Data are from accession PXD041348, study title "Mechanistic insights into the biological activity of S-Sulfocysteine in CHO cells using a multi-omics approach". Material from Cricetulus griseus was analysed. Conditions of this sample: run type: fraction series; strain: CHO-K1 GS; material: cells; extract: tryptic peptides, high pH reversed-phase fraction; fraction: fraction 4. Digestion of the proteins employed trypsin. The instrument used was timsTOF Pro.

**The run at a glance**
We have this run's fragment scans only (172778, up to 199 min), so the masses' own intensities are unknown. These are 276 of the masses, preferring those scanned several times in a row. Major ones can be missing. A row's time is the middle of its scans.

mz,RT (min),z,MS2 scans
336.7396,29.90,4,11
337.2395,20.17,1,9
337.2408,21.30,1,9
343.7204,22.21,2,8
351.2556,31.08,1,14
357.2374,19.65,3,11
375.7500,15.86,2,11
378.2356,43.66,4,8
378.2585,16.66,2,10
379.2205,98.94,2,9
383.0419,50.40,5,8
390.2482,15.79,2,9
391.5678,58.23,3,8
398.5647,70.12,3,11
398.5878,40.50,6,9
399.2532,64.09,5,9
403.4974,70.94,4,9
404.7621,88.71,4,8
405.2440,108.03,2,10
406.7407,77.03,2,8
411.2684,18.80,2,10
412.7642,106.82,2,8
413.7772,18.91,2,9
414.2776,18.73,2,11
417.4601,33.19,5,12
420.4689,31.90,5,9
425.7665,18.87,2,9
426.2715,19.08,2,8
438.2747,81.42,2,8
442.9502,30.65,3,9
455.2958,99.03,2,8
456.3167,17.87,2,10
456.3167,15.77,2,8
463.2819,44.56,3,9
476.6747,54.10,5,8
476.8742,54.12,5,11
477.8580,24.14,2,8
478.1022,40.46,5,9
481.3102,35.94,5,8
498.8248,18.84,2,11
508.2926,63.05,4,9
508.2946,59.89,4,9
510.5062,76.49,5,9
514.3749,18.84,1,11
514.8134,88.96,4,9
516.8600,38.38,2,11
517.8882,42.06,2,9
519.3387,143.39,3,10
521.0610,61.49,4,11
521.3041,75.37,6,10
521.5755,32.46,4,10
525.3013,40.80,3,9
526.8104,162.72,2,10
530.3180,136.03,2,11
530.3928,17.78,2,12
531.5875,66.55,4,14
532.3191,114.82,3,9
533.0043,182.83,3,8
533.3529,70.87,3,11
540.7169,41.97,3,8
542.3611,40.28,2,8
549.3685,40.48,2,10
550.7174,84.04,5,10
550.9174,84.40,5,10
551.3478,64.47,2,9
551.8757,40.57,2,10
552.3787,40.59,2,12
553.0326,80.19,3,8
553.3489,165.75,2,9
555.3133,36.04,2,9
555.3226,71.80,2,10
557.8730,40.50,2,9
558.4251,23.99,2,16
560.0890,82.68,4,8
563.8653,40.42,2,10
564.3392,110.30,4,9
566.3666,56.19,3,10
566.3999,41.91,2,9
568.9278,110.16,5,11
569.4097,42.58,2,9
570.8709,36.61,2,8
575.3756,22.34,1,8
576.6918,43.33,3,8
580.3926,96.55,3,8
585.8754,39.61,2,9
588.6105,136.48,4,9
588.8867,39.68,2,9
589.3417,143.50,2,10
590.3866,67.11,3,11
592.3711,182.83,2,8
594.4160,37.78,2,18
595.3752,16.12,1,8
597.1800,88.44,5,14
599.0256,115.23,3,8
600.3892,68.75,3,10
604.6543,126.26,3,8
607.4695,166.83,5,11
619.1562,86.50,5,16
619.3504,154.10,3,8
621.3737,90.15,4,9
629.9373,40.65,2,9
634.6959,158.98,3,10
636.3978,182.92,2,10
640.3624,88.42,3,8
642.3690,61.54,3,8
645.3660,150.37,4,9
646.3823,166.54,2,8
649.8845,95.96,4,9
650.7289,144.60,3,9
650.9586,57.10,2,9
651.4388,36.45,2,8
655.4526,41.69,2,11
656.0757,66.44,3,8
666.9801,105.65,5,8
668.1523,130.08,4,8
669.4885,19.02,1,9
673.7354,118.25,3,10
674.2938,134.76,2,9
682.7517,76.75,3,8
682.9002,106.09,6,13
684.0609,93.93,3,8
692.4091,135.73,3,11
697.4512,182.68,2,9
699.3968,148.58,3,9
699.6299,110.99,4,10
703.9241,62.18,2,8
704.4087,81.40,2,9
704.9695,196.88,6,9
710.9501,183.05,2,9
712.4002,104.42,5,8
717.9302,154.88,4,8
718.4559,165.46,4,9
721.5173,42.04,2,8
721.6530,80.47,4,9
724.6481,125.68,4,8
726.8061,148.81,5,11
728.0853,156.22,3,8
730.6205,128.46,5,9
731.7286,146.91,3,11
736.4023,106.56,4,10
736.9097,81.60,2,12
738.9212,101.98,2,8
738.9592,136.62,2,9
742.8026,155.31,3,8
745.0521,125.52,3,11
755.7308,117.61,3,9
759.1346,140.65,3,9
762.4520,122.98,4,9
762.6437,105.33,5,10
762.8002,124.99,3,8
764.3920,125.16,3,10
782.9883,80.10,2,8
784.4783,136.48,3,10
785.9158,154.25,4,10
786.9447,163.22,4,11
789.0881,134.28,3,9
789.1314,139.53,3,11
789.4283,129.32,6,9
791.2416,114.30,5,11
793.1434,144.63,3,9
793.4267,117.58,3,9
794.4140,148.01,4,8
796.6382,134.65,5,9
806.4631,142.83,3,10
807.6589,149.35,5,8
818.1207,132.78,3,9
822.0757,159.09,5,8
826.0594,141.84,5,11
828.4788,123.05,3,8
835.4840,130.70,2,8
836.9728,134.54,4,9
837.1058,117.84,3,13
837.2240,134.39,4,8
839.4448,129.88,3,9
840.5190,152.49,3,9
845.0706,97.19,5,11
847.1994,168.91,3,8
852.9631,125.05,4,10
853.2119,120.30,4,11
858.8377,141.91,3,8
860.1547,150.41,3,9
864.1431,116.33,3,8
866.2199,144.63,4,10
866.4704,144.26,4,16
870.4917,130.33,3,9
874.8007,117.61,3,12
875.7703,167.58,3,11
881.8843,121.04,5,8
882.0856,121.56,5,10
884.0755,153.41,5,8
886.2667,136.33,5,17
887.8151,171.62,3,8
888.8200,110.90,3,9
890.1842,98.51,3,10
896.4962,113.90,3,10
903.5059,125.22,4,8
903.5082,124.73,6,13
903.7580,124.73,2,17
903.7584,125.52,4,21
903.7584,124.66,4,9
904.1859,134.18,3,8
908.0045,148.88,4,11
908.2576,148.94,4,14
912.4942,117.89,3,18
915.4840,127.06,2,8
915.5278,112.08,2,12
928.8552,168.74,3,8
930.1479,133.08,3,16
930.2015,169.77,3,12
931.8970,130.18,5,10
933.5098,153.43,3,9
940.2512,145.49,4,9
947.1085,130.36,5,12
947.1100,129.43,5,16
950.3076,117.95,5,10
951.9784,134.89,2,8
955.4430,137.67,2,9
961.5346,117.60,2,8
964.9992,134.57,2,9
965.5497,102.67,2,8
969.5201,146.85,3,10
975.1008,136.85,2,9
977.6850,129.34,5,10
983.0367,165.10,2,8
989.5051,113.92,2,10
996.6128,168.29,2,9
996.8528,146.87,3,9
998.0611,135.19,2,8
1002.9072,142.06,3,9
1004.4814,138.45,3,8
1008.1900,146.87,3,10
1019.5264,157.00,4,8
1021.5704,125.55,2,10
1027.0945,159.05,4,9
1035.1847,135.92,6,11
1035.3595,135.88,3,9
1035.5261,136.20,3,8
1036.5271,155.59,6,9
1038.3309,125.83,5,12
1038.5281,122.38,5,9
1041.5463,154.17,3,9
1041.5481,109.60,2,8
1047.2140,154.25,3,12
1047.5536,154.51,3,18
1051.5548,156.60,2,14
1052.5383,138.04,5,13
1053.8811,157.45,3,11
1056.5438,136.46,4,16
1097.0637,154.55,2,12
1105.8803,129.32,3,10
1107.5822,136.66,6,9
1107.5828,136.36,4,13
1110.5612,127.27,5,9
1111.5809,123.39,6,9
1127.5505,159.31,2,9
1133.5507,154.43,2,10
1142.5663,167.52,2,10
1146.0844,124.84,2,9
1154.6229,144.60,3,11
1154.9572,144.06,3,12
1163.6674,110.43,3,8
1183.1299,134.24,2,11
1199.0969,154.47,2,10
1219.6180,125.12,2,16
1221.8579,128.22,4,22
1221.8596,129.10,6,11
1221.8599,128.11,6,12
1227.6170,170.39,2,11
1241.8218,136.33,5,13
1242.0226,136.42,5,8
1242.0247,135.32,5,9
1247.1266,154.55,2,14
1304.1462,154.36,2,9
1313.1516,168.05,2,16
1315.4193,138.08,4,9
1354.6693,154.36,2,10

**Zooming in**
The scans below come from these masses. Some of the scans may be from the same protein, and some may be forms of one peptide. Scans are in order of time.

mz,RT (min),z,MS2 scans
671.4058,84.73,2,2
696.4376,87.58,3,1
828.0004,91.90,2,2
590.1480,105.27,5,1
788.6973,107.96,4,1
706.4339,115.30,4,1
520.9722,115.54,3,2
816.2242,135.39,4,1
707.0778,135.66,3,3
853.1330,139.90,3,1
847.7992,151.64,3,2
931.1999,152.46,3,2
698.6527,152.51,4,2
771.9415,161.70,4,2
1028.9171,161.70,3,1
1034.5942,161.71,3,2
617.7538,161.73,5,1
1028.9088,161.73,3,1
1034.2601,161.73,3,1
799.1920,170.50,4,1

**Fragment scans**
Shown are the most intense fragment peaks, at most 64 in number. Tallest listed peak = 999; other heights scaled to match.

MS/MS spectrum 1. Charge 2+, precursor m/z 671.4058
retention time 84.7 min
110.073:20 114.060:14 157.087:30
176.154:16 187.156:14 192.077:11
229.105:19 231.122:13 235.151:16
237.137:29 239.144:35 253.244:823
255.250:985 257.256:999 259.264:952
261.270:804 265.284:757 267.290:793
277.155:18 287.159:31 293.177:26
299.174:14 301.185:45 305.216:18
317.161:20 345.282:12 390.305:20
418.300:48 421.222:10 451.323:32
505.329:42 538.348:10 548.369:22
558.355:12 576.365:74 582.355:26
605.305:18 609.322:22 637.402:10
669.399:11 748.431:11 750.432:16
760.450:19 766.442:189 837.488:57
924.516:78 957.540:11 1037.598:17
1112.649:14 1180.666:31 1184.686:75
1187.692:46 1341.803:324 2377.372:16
Annotation:
- y1, 451.323
- y2, 582.355
- y3, 669.399
- y4, 766.442
- y5, 837.488
- y6, 924.516
- b1, 418.300
- b2, 505.329
- b3, 576.365
- b5, 760.450
- y4-H2O, 748.431
- b3-H2O, 558.355
- a1, 390.305
- a3, 548.369
- prec, 1341.803
- tag ion, 305.216
Likeliest peptide: [TMTpro]-ISAPSMK[TMTpro] (prob. 90%)

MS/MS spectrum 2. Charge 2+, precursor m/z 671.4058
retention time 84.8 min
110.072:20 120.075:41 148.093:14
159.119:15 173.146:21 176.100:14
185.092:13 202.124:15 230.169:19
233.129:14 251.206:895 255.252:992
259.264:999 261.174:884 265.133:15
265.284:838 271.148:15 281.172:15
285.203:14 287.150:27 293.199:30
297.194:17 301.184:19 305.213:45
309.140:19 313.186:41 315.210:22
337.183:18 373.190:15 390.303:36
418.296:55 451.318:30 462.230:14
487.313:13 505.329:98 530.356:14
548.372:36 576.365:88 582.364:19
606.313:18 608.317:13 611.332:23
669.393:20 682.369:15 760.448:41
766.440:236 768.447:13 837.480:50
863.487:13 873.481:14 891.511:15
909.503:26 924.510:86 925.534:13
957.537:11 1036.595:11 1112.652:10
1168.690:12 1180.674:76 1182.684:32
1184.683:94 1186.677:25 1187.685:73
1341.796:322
The same precursor as scan 1 and at about the same time. The peaks in common include that scan's b3, b5, y1, y2, y3, y4, y5 and y6.
Annotation:
- y1, 451.318
- y2, 582.364
- y3, 669.393
- y4, 766.440
- y5, 837.480
- y6, 924.510
- b1, 418.296
- b2, 505.329
- b3, 576.365
- b5, 760.448
- b2-H2O, 487.313
- b6-H2O, 873.481
- a1, 390.303
- a3, 548.372
- prec, 1341.796
- tag ion, 305.213
Likeliest peptide: [TMTpro]-ISAPSMK[TMTpro] (prob. 90%)

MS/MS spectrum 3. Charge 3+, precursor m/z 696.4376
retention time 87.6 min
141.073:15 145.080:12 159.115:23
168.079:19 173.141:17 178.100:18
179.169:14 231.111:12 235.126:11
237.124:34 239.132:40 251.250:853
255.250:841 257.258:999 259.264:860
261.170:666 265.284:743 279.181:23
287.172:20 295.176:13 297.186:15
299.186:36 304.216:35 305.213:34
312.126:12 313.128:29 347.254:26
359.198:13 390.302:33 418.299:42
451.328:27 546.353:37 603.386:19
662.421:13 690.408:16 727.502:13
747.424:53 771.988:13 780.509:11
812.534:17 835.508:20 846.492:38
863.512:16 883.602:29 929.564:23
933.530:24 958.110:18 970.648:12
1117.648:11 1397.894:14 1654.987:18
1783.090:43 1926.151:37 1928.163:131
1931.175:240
Annotation:
- y1, 451.328
- y3, 970.648
- y8, 1397.894
- y11^2+, 835.508
- b1, 418.299
- b2, 546.353
- b3, 603.386
- b4, 690.408
- b5, 747.424
- b6, 846.492
- b7, 933.530
- b9, 1117.648
- y7-NH3^2+, 662.421
- a1, 390.302
- tag ion, 305.213
Likeliest peptide: [TMTpro]-LQGSGVSLASK[TMTpro]K[TMTpro] (prob. 90%)

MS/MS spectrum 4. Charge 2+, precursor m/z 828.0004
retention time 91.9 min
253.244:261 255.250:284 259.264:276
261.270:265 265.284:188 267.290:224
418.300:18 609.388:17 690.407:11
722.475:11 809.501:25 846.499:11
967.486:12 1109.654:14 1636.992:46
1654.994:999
Relative to scan 3, this peptide measures about 432.30 Da lighter. Recurring here: that scan's b1, b4 and b6.
Annotation:
- y3, 609.388
- y4, 722.475
- y5, 809.501
- y9, 1109.654
- b1, 418.300
- b4, 690.407
- b6, 846.499
- prec, 1654.994
Likeliest peptide: [TMTpro]-LQGSGVSLASK[TMTpro] (prob. 90%)

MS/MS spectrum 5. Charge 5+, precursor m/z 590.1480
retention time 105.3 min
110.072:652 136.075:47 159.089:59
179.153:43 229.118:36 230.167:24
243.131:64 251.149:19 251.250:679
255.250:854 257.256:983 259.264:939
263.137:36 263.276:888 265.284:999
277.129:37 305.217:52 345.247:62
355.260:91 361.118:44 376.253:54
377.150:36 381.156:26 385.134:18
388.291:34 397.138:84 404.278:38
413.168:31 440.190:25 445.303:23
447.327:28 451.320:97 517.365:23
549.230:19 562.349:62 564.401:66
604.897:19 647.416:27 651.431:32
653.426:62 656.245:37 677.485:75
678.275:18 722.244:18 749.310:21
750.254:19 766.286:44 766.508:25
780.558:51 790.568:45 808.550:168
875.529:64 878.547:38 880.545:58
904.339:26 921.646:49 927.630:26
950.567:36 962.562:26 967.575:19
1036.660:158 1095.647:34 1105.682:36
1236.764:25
Annotation:
- y1, 451.320
- y2, 564.401
- y3, 677.485
- y4, 790.568
- y5, 927.630
- b1, 376.253
- b2, 808.550
- b4, 1036.660
- b5^2+, 562.349
- b6, 1236.764
- b5-H2O, 1105.682
- a2, 780.558
- imm H, 110.072
Likeliest peptide: [TMTpro]-AK[TMTpro]LDSLQDTGMNHHLLLK[TMTpro] (prob. 99%)

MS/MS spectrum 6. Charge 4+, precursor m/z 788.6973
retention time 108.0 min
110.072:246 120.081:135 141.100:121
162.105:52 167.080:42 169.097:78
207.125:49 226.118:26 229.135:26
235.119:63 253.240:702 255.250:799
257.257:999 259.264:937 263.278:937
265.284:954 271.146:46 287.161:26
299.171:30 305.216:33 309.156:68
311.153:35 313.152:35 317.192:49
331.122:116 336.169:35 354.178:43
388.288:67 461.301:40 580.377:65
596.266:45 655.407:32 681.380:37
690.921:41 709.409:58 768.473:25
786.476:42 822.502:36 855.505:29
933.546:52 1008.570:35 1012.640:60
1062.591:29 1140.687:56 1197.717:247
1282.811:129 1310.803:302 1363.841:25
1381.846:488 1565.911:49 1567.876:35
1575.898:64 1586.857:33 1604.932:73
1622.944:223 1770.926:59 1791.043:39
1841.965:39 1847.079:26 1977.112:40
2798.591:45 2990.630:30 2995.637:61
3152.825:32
Annotation:
- y3, 354.178
- y4, 786.476
- y5, 933.546
- y6, 1062.591
- y9^2+, 681.380
- y12, 1586.857
- y14, 1770.926
- y15, 1841.965
- b3, 1012.640
- b4, 1140.687
- b5, 1197.717
- b6, 1310.803
- b7, 1381.846
- b9, 1565.911
- b10, 1622.944
- b12, 1791.043
- b14, 1977.112
- b18, 2798.591
- y3-H2O, 336.169
- y4-H2O, 768.473
- b7-H2O, 1363.841
- b10-H2O, 1604.932
- a6, 1282.811
- internal GPA, 226.118
- internal QGI, 299.171
- internal APSG, 313.152
- internal LEFK[TMTpro], 822.502
- imm H, 110.072
- imm F, 120.081
- tag ion, 305.216
Likeliest peptide: [TMTpro]-K[TMTpro]FQQGIAPSGPAGELEFK[TMTpro]PHT (prob. 99%)

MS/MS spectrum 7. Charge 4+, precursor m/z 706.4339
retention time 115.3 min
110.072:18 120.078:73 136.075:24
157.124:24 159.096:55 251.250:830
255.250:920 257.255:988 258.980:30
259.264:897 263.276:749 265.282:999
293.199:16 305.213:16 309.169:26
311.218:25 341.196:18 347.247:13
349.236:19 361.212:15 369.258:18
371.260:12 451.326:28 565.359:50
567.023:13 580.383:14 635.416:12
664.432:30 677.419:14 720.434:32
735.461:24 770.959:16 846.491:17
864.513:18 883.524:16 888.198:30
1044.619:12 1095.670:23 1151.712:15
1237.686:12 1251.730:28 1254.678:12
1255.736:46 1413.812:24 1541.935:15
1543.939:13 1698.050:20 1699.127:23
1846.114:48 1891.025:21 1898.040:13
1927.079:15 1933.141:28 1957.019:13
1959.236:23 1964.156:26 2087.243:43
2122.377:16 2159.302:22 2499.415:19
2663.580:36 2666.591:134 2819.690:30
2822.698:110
Annotation:
- y1, 451.326
- y2, 565.359
- y3, 664.432
- y4, 735.461
- y5, 864.513
- b1^2+, 369.258
- b5, 1151.712
- b7^3+, 567.023
- b8, 1846.114
- b9, 1959.236
- b10^2+, 1044.619
- b11, 2159.302
- b11^3+, 720.434
- y5-H2O, 846.491
- prec, 2822.698
- imm F, 120.078
- tag ion, 305.213
Likeliest peptide: [TMTpro]-K[TMTpro]IATEK[TMTpro]DFLEAVNK[TMTpro] (prob. 90%)

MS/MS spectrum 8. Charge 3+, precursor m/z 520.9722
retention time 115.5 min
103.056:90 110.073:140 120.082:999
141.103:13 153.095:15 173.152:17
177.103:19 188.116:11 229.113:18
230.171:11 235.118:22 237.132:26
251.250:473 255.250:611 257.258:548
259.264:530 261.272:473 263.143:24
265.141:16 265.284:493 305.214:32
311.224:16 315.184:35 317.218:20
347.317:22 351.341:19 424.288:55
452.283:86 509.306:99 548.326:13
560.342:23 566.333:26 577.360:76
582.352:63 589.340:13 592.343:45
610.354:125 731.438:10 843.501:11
Annotation:
- y3, 577.360
- b1, 452.283
- b2, 509.306
- b3, 610.354
- y3-NH3, 560.342
- b3-H2O, 592.343
- a1, 424.288
- a3, 582.352
- imm F, 120.082
- tag ion, 305.214
Likeliest peptide: [TMTpro]-FGTFGGLGS[Dehydrated]K[TMTpro] (prob. 35%) / something else (prob. 65%)

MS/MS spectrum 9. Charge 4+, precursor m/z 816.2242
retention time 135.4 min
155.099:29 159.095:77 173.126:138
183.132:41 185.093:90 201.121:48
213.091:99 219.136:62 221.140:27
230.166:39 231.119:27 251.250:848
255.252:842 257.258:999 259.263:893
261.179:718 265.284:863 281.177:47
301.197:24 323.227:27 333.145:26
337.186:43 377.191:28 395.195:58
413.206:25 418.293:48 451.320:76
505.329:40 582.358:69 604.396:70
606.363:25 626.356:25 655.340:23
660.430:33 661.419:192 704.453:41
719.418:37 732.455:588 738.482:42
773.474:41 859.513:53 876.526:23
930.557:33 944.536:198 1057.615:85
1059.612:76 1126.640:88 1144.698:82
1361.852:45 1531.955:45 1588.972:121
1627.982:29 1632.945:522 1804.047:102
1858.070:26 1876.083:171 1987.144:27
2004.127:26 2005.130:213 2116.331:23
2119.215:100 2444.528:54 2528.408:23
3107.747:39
Annotation:
- y1, 451.320
- y2, 582.358
- y3, 719.418
- y6, 1361.852
- y8, 1531.955
- y9, 1588.972
- y10^2+, 859.513
- y12, 1876.083
- y13, 2005.130
- y14^2+, 1059.612
- b1, 418.293
- b2, 505.329
- b3, 604.396
- b4, 661.419
- b5, 732.455
- b7, 944.536
- b8, 1057.615
- y12-H2O, 1858.070
- b9-H2O, 1126.640
- internal GGIK[TMTpro], 660.430
Likeliest peptide: [TMTpro]-ISVGAPDLSLEASEGGIK[TMTpro]LPHMK[TMTpro] (prob. 99%)

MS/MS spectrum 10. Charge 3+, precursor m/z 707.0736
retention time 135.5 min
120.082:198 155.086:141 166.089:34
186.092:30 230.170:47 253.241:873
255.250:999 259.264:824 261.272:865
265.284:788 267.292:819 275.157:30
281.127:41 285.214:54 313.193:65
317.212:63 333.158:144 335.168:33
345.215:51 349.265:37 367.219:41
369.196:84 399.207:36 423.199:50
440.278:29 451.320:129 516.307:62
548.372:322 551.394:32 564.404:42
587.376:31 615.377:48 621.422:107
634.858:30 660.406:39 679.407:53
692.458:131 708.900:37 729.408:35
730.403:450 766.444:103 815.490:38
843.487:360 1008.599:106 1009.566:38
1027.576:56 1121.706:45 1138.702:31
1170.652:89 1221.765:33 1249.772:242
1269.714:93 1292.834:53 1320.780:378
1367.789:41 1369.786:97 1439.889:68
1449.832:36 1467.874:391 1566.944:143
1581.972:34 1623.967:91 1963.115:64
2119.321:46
Annotation:
- y1, 451.320
- y2, 548.372
- y3, 679.407
- y4, 766.444
- b3, 516.307
- b4, 615.377
- b5, 730.403
- b6, 843.487
- b8, 1027.576
- b8-H2O, 1009.566
- a6, 815.490
Likeliest peptide: [TMTpro]-GPGVDLPSVNLSMPK[TMTpro] (prob. 99%)

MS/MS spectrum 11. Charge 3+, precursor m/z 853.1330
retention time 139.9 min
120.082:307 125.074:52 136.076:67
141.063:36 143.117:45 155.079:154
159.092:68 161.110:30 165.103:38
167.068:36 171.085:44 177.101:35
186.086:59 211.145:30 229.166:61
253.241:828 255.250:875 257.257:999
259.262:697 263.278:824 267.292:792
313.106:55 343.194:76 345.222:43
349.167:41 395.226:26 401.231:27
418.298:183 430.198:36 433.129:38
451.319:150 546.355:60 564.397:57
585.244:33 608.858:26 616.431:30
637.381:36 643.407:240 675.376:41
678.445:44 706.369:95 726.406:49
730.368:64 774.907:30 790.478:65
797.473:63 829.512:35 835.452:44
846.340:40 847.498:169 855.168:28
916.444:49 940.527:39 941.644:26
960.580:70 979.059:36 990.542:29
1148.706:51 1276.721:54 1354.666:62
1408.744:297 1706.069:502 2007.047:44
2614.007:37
Annotation:
- y1, 451.319
- y2, 564.397
- y3, 678.445
- b1, 418.298
- b3, 643.407
- b4, 790.478
- b5, 847.498
- b6, 960.580
- imm F, 120.082
Likeliest peptide: [TMTpro]-LPQFGISTPGSDLDM[Oxidation]NIK[TMTpro] (prob. 90%)

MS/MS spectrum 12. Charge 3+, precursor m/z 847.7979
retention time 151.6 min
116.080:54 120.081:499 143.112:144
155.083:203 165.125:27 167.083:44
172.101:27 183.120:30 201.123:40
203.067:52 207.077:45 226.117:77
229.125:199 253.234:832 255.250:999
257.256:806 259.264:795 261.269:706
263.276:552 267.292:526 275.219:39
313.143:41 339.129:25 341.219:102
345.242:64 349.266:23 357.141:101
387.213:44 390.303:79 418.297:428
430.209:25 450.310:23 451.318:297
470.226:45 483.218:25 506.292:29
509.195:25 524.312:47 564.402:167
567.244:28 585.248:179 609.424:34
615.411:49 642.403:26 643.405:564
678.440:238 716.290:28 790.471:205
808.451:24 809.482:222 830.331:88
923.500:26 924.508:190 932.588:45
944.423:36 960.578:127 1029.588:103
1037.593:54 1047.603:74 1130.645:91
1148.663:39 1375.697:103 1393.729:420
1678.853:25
Against scan 11, the neutral mass is about 16.01 Da lighter. Shared peaks include scan 11's b1, b3, b4, b6, y1, y2 and y3.
Annotation:
- y1, 451.318
- y2, 564.402
- y3, 678.440
- y4, 809.482
- y5, 924.508
- y6, 1037.593
- y10, 1393.729
- b1, 418.297
- b3, 643.405
- b4, 790.471
- b6, 960.578
- b7, 1047.603
- b8, 1148.663
- y10-H2O, 1375.697
- b7-H2O, 1029.588
- b8-H2O, 1130.645
- a1, 390.303
- a3, 615.411
- a6, 932.588
- internal PGSD, 357.141
- internal PQFG, 430.209
- internal PGSDLD, 585.248
- imm F, 120.081
Likeliest peptide: [TMTpro]-LPQFGISTPGSDLDMNIK[TMTpro] (prob. 99%)

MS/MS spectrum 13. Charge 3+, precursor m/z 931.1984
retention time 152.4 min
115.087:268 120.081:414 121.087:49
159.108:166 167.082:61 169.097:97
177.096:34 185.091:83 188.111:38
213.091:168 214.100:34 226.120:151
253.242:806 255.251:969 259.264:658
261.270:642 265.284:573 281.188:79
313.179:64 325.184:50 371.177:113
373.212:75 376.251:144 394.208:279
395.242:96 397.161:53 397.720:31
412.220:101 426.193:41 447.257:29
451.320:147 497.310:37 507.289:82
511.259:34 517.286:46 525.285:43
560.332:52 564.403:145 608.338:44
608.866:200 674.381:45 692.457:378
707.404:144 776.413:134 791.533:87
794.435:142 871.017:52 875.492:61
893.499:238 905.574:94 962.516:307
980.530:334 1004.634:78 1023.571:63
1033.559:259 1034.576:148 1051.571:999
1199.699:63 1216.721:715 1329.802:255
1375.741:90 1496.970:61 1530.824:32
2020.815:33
Annotation:
- y1, 451.320
- y2, 564.403
- y3, 692.457
- y4, 791.533
- y5, 905.574
- y6, 1004.634
- y8, 1216.721
- y8^2+, 608.866
- y9, 1329.802
- y13^2+, 871.017
- b1, 376.251
- b3, 560.332
- b4, 707.404
- b5, 794.435
- b6, 893.499
- b7, 980.530
- b8, 1051.571
- b11, 1375.741
- y8-NH3, 1199.699
- y17-NH3^2+, 1034.576
- b5-H2O, 776.413
- b6-H2O, 875.492
- b7-H2O, 962.516
- b8-H2O, 1033.559
- a8, 1023.571
- internal PS-H2O, 167.082
- internal AP, 169.097
- internal PS, 185.091
- internal PQ, 226.120
- internal PQV, 325.184
- internal PQVS, 412.220
- imm F, 120.081
Likeliest peptide: [TMTpro]-APSFSVSAPQVSIPDVNVQLK[TMTpro] (prob. 99%)

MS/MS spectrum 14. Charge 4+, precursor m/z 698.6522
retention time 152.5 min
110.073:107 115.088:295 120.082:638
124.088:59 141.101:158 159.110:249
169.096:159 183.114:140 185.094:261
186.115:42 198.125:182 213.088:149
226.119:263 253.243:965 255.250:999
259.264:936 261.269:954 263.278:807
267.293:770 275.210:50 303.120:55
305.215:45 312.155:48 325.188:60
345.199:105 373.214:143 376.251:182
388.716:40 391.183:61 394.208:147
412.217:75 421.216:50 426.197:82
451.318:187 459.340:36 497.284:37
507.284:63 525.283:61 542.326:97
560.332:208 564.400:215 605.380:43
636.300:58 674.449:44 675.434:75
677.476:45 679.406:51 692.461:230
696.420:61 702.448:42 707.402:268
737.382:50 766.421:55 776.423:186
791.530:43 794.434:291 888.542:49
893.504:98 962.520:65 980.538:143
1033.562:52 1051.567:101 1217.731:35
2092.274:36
Same neutral mass as scan 13, at another charge and at about the same time. Recurring here: scan 13's b5, b6, b7, b8, y1, y2, y3 and y4.
Annotation:
- y1, 451.318
- y2, 564.400
- y3, 692.461
- y4, 791.530
- b1, 376.251
- b3, 560.332
- b4, 707.402
- b5, 794.434
- b6, 893.504
- b7, 980.538
- b8, 1051.567
- y3-H2O, 674.449
- y3-NH3, 675.434
- y5-NH3, 888.542
- b3-H2O, 542.326
- b5-H2O, 776.423
- b7-H2O, 962.520
- b8-H2O, 1033.562
- a4, 679.406
- internal PDV, 312.155
- internal PQV, 325.188
- internal PQVS, 412.217
- internal PDVN, 426.197
- imm F, 120.082
- tag ion, 305.215
Likeliest peptide: [TMTpro]-APSFSVSAPQVSIPDVNVQLK[TMTpro] (prob. 99%)

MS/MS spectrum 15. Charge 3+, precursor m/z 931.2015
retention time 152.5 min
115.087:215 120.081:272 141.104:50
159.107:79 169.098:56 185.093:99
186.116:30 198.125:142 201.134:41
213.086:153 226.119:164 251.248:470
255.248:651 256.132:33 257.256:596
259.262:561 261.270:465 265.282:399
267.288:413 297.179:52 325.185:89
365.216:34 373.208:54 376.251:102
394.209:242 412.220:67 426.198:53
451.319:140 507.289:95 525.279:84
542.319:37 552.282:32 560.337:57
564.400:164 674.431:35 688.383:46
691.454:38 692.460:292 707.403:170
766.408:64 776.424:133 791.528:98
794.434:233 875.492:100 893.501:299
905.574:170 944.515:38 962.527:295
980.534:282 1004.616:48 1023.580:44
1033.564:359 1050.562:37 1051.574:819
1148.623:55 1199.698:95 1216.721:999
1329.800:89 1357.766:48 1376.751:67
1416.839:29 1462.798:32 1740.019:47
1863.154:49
Same neutral mass as scan 14, in a different charge state and at about the same time. Recurring here: scan 14's b5, b6, b7, b8, y1, y2, y3 and y4.
Annotation:
- y1, 451.319
- y2, 564.400
- y3, 692.460
- y4, 791.528
- y5, 905.574
- y8, 1216.721
- y9, 1329.800
- y10, 1416.839
- b1, 376.251
- b3, 560.337
- b4, 707.403
- b5, 794.434
- b6, 893.501
- b7, 980.534
- b8, 1051.574
- b9, 1148.623
- y8-NH3, 1199.698
- b3-H2O, 542.319
- b5-H2O, 776.424
- b6-H2O, 875.492
- b7-H2O, 962.527
- b8-H2O, 1033.564
- a8, 1023.580
- internal AP, 169.098
- internal PS, 185.093
- internal PQ-CO, 198.125
- internal PD, 213.086
- internal PQ, 226.119
- internal PQV, 325.185
- internal PQVS, 412.220
- internal PDVN, 426.198
- imm F, 120.081
Likeliest peptide: [TMTpro]-APSFSVSAPQVSIPDVNVQLK[TMTpro] (prob. 99%)

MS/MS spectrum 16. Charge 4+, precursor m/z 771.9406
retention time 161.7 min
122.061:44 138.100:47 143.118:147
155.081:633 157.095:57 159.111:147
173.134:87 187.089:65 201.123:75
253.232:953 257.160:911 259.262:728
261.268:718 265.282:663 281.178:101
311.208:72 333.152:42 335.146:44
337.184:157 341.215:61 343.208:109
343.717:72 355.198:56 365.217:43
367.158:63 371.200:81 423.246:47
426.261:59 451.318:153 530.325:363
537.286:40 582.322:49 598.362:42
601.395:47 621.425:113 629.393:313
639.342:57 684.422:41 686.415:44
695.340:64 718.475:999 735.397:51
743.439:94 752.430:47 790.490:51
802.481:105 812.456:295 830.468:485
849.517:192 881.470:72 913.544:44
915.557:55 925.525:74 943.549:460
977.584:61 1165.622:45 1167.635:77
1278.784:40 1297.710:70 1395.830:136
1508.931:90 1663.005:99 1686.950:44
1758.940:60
Annotation:
- y1, 451.318
- y3, 621.425
- y4, 718.475
- y5, 849.517
- y6, 977.584
- y11^2+, 752.430
- b3, 530.325
- b4, 629.393
- b5, 686.415
- b6, 743.439
- b7, 830.468
- b8, 943.549
- b7-H2O, 812.456
- a4, 601.395
- a8, 915.557
- internal GSLP, 355.198
- internal PGISVQ, 582.322
Likeliest peptide: [TMTpro]-GPAVGGSLPGISVQGLEGNLQMPGIK[TMTpro] (prob. 90%)

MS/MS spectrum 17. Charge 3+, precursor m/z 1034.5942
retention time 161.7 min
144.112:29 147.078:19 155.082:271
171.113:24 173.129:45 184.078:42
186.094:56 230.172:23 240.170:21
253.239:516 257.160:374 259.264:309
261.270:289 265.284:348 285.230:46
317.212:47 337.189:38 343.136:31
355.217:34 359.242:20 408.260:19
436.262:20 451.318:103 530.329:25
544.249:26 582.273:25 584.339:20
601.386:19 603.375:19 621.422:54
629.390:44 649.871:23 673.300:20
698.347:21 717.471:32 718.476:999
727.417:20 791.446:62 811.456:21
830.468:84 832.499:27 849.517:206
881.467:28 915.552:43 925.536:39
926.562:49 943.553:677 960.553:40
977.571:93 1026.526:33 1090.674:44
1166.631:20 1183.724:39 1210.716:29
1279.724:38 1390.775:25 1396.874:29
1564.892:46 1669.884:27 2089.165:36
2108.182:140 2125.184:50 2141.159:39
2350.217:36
Annotation:
- y1, 451.318
- y3, 621.422
- y4, 718.476
- y5, 849.517
- y6, 977.571
- y7, 1090.674
- y10, 1390.775
- b3, 530.329
- b4, 629.390
- b7, 830.468
- b8, 943.553
- y5-NH3, 832.499
- y6-NH3, 960.553
- y18-NH3, 2141.159
- b8-H2O, 925.536
- a8, 915.552
- internal PG, 155.082
- internal AV, 171.113
Likeliest peptide: [TMTpro]-GPAVGGSLP[Oxidation]GISVQGLEGNLQMPGIK[TMTpro] isolated at M+1 (prob. 90%)

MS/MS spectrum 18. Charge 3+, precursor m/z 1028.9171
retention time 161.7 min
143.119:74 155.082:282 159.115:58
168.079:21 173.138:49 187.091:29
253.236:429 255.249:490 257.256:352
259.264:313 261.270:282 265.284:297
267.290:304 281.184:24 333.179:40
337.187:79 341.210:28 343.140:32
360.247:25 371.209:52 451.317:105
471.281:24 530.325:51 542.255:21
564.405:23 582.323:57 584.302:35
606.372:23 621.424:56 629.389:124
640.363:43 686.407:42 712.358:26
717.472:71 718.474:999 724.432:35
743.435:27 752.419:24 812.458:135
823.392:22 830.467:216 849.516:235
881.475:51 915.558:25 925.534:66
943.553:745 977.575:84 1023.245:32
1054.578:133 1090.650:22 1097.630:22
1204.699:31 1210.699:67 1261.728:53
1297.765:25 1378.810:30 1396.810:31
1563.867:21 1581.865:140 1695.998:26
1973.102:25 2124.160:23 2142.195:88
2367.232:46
The same neutral mass as scan 16, at another charge and at about the same time. The peaks in common include that scan's b7, b8, y1, y3, y4, y5, y6 and y11^2+.
Annotation:
- y1, 451.317
- y2, 564.405
- y3, 621.424
- y4, 718.474
- y5, 849.516
- y6, 977.575
- y7, 1090.650
- y8, 1204.699
- y9, 1261.728
- y11^2+, 752.419
- y18, 2142.195
- b3, 530.325
- b4, 629.389
- b5, 686.407
- b6, 743.435
- b7, 830.467
- b8, 943.553
- b10, 1097.630
- b11, 1210.699
- b12, 1297.765
- b13, 1396.810
- b15, 1581.865
- b22, 2367.232
- y18-H2O, 2124.160
- b7-H2O, 812.458
- b8-H2O, 925.534
- b13-H2O, 1378.810
- b15-H2O, 1563.867
- a8, 915.558
- prec-NH3^3+, 1023.245
- internal PG, 155.082
- internal PGISVQ, 582.323
Likeliest peptide: [TMTpro]-GPAVGGSLPGISVQGLEGNLQMPGIK[TMTpro] (prob. 99%)

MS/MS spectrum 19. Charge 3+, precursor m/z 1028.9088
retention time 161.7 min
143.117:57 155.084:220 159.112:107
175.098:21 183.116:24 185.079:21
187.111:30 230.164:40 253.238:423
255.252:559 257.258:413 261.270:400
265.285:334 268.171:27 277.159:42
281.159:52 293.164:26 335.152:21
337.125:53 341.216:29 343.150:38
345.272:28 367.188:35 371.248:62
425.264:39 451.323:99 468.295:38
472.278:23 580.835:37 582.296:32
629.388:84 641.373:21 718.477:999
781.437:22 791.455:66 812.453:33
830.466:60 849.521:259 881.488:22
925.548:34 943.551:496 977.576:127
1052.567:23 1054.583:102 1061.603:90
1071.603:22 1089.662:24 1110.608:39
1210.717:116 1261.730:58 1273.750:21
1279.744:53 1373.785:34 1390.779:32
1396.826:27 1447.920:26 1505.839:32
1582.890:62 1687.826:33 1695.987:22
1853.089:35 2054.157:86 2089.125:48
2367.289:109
Same precursor as scan 18 and at about the same time. The peaks in common include that scan's b8, b11, b13, y1, y4, y5, y6 and y9.
Annotation:
- y1, 451.323
- y4, 718.477
- y5, 849.521
- y5^2+, 425.264
- y6, 977.576
- y9, 1261.730
- y10, 1390.779
- y18^2+, 1071.603
- b4, 629.388
- b7, 830.466
- b8, 943.551
- b11, 1210.717
- b13, 1396.826
- b22, 2367.289
- b7-H2O, 812.453
- b8-H2O, 925.548
- b12-H2O, 1279.744
Likeliest peptide: [TMTpro]-GPAVGGSLPGISVQGLEGNLQMPGIK[TMTpro] (prob. 90%)

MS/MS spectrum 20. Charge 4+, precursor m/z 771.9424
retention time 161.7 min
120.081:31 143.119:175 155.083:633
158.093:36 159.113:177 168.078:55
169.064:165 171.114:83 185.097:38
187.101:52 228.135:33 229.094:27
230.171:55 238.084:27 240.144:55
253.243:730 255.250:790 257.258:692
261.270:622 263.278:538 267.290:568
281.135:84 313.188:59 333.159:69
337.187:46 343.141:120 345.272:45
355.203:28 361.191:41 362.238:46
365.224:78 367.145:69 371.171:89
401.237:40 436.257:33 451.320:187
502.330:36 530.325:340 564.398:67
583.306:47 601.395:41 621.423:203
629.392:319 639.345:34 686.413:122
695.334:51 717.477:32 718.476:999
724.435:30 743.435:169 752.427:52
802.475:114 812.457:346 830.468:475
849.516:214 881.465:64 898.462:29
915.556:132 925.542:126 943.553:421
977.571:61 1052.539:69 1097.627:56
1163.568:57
The same precursor as scan 16 and at about the same time. Shared peaks include that scan's b7, b8, y1, y3, y4, y5, y6 and y11^2+.
Annotation:
- y1, 451.320
- y2, 564.398
- y3, 621.423
- y4, 718.476
- y5, 849.516
- y6, 977.571
- y11^2+, 752.427
- b1, 362.238
- b3, 530.325
- b4, 629.392
- b5, 686.413
- b6, 743.435
- b7, 830.468
- b8, 943.553
- b10, 1097.627
- b7-H2O, 812.457
- b8-H2O, 925.542
- a3, 502.330
- a4, 601.395
- a7, 802.475
- a8, 915.556
- internal AVG, 228.135
Likeliest peptide: [TMTpro]-GPAVGGSLPGISVQGLEGNLQMPGIK[TMTpro] (prob. 99%)

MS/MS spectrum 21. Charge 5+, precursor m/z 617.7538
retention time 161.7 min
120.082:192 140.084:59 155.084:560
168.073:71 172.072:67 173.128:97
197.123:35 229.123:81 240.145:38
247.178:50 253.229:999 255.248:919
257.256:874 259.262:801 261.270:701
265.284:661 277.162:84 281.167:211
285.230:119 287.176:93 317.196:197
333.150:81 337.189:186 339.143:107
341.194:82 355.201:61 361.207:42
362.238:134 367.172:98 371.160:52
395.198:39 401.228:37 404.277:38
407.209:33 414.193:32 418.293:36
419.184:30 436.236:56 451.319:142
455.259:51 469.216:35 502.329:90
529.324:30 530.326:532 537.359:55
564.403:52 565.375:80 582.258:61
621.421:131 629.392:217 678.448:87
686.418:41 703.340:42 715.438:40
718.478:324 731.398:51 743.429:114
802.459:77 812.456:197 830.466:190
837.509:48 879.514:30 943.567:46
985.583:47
The same neutral mass as scan 16, in a different charge state and at about the same time. Recurring here: scan 16's b3, b4, b5, b6, b7, y1, y3 and y4.
Annotation:
- y1, 451.319
- y2, 564.403
- y3, 621.421
- y4, 718.478
- b1, 362.238
- b3, 530.326
- b4, 629.392
- b5, 686.418
- b6, 743.429
- b7, 830.466
- b7-H2O, 812.456
- a3, 502.329
- a6, 715.438
Likeliest peptide: [TMTpro]-GPAVGGSLPGISVQGLEGNLQMPGIK[TMTpro] (prob. 90%)

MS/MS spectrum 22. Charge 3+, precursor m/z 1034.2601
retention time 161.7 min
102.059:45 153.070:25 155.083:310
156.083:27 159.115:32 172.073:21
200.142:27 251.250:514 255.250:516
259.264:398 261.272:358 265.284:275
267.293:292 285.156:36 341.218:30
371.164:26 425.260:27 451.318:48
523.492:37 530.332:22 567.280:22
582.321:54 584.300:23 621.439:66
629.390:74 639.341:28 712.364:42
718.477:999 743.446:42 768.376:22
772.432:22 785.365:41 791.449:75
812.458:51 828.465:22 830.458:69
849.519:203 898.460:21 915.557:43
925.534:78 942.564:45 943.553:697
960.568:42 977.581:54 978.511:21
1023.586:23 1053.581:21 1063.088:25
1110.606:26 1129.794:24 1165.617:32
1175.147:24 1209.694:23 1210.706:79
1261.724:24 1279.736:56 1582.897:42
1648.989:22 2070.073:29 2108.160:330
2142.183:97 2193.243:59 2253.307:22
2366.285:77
Compared with scan 20, the neutral mass is about 16.02 Da heavier. Recurring here: scan 20's b3, b4, b6, b7, b8, y1 and y4.
Annotation:
- y1, 451.318
- y4, 718.477
- b3, 530.332
- b4, 629.390
- b6, 743.446
- b7, 830.458
- b8, 943.553
- b11, 1210.706
- b20, 2108.160
- b7-H2O, 812.458
- b8-H2O, 925.534
- b12-H2O, 1279.736
- a8, 915.557
- internal VQG, 285.156
- internal PGISVQ, 582.321
Likeliest peptide: [TMTpro]-GPAVGGSLPGISVQGLEGNLQM[Oxidation]PGIK[TMTpro] (prob. 80%) / [TMTpro]-GPAVGGSLP[Oxidation]GISVQGLEGNLQMPGIK[TMTpro] (prob. 10%)
The peaks do not settle the modification site.

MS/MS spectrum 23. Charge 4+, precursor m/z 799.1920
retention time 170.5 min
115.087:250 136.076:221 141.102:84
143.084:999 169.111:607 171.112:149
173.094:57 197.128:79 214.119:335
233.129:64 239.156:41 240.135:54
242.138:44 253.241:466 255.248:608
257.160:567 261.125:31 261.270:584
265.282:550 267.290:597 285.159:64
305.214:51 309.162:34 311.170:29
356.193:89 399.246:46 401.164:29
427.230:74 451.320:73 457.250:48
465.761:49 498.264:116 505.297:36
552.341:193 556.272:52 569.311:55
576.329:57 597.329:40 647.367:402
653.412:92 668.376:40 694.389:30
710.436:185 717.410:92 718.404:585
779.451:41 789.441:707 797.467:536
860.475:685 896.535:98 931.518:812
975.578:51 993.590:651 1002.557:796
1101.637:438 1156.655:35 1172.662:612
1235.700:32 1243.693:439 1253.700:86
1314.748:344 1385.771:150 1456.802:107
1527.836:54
Annotation:
- y1, 451.320
- y3, 653.412
- y4, 710.436
- y5, 797.467
- y6, 896.535
- y7, 993.590
- y8, 1156.655
- y9, 1253.700
- b2, 505.297
- b3, 576.329
- b4, 647.367
- b5, 718.404
- b6, 789.441
- b7, 860.475
- b8, 931.518
- b9, 1002.557
- b10, 1101.637
- b11, 1172.662
- b12, 1243.693
- b13, 1314.748
- b14, 1385.771
- b15, 1456.802
- b16, 1527.836
- y5-H2O, 779.451
- y7-H2O, 975.578
- y9-H2O, 1235.700
- internal AV, 171.112
- internal PV, 197.128
- internal AAA, 214.119
- internal PY-CO, 233.129
- internal PY, 261.125
- imm Y, 136.076
- tag ion, 305.214
Likeliest peptide: [TMTpro]-EAAAAAAAAVAAAAAAAAAAEPYPVSGTTK[TMTpro] (prob. 99%)

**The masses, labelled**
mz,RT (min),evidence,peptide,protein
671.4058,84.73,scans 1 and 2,[TMTpro]-ISAPSMK[TMTpro],Ahnak
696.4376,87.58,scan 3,[TMTpro]-LQGSGVSLASK[TMTpro]K[TMTpro],Ahnak
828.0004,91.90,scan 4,[TMTpro]-LQGSGVSLASK[TMTpro],Ahnak
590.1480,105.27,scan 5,[TMTpro]-AK[TMTpro]LDSLQDTGMNHHLLLK[TMTpro],Nucleobindin 2 (A0A8C2LRY5)
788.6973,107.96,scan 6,[TMTpro]-K[TMTpro]FQQGIAPSGPAGELEFK[TMTpro]PHT,Nucleobindin 2 (A0A8C2LRY5)
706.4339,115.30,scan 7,[TMTpro]-K[TMTpro]IATEK[TMTpro]DFLEAVNK[TMTpro],Psmc2
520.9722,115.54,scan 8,[TMTpro]-FGTFGGLGS[Dehydrated]K[TMTpro] (only a guess),"Ahnak, if the peptide is right"
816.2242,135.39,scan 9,[TMTpro]-ISVGAPDLSLEASEGGIK[TMTpro]LPHMK[TMTpro],Ahnak
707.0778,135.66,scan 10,[TMTpro]-GPGVDLPSVNLSMPK[TMTpro],Ahnak
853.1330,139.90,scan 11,[TMTpro]-LPQFGISTPGSDLDM[Oxidation]NIK[TMTpro],Ahnak
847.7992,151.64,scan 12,[TMTpro]-LPQFGISTPGSDLDMNIK[TMTpro],Ahnak
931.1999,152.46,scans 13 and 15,[TMTpro]-APSFSVSAPQVSIPDVNVQLK[TMTpro],Ahnak
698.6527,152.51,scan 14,[TMTpro]-APSFSVSAPQVSIPDVNVQLK[TMTpro],Ahnak
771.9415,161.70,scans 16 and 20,[TMTpro]-GPAVGGSLPGISVQGLEGNLQMPGIK[TMTpro],Ahnak
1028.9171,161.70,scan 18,[TMTpro]-GPAVGGSLPGISVQGLEGNLQMPGIK[TMTpro],Ahnak
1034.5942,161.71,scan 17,[TMTpro]-GPAVGGSLP[Oxidation]GISVQGLEGNLQMPGIK[TMTpro] isolated at M+1,Ahnak
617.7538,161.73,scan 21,[TMTpro]-GPAVGGSLPGISVQGLEGNLQMPGIK[TMTpro],Ahnak
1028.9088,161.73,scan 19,[TMTpro]-GPAVGGSLPGISVQGLEGNLQMPGIK[TMTpro],Ahnak
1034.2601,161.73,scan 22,[TMTpro]-GPAVGGSLPGISVQGLEGNLQM[Oxidation]PGIK[TMTpro] (site uncertain),Ahnak
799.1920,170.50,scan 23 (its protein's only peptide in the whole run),[TMTpro]-EAAAAAAAAVAAAAAAAAAAEPYPVSGTTK[TMTpro],Alkbh5 (rests on one peptide)

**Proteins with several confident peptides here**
- Scans 1, 2, 3, 4, 9, 10, 11, 12, 13, 14, 15, 16, 17, 18, 19, 20, 21 and 22: 8 peptides of Neuroblast differentiation-associated protein AHNAK isoform X20 (Ahnak, A0A9J7GVT0). These scans cover residues 4864-4884, 4921-4927, 4962-4976, 5065-5105, 5153-5178 and 5509-5520 of its 5551 residues. Scan 8 may belong here too.
- Scans 5 and 6: 2 peptides of Nucleobindin 2 (A0A8C2LRY5). These scans cover residues 120-137 and 400-420 of its 420 residues.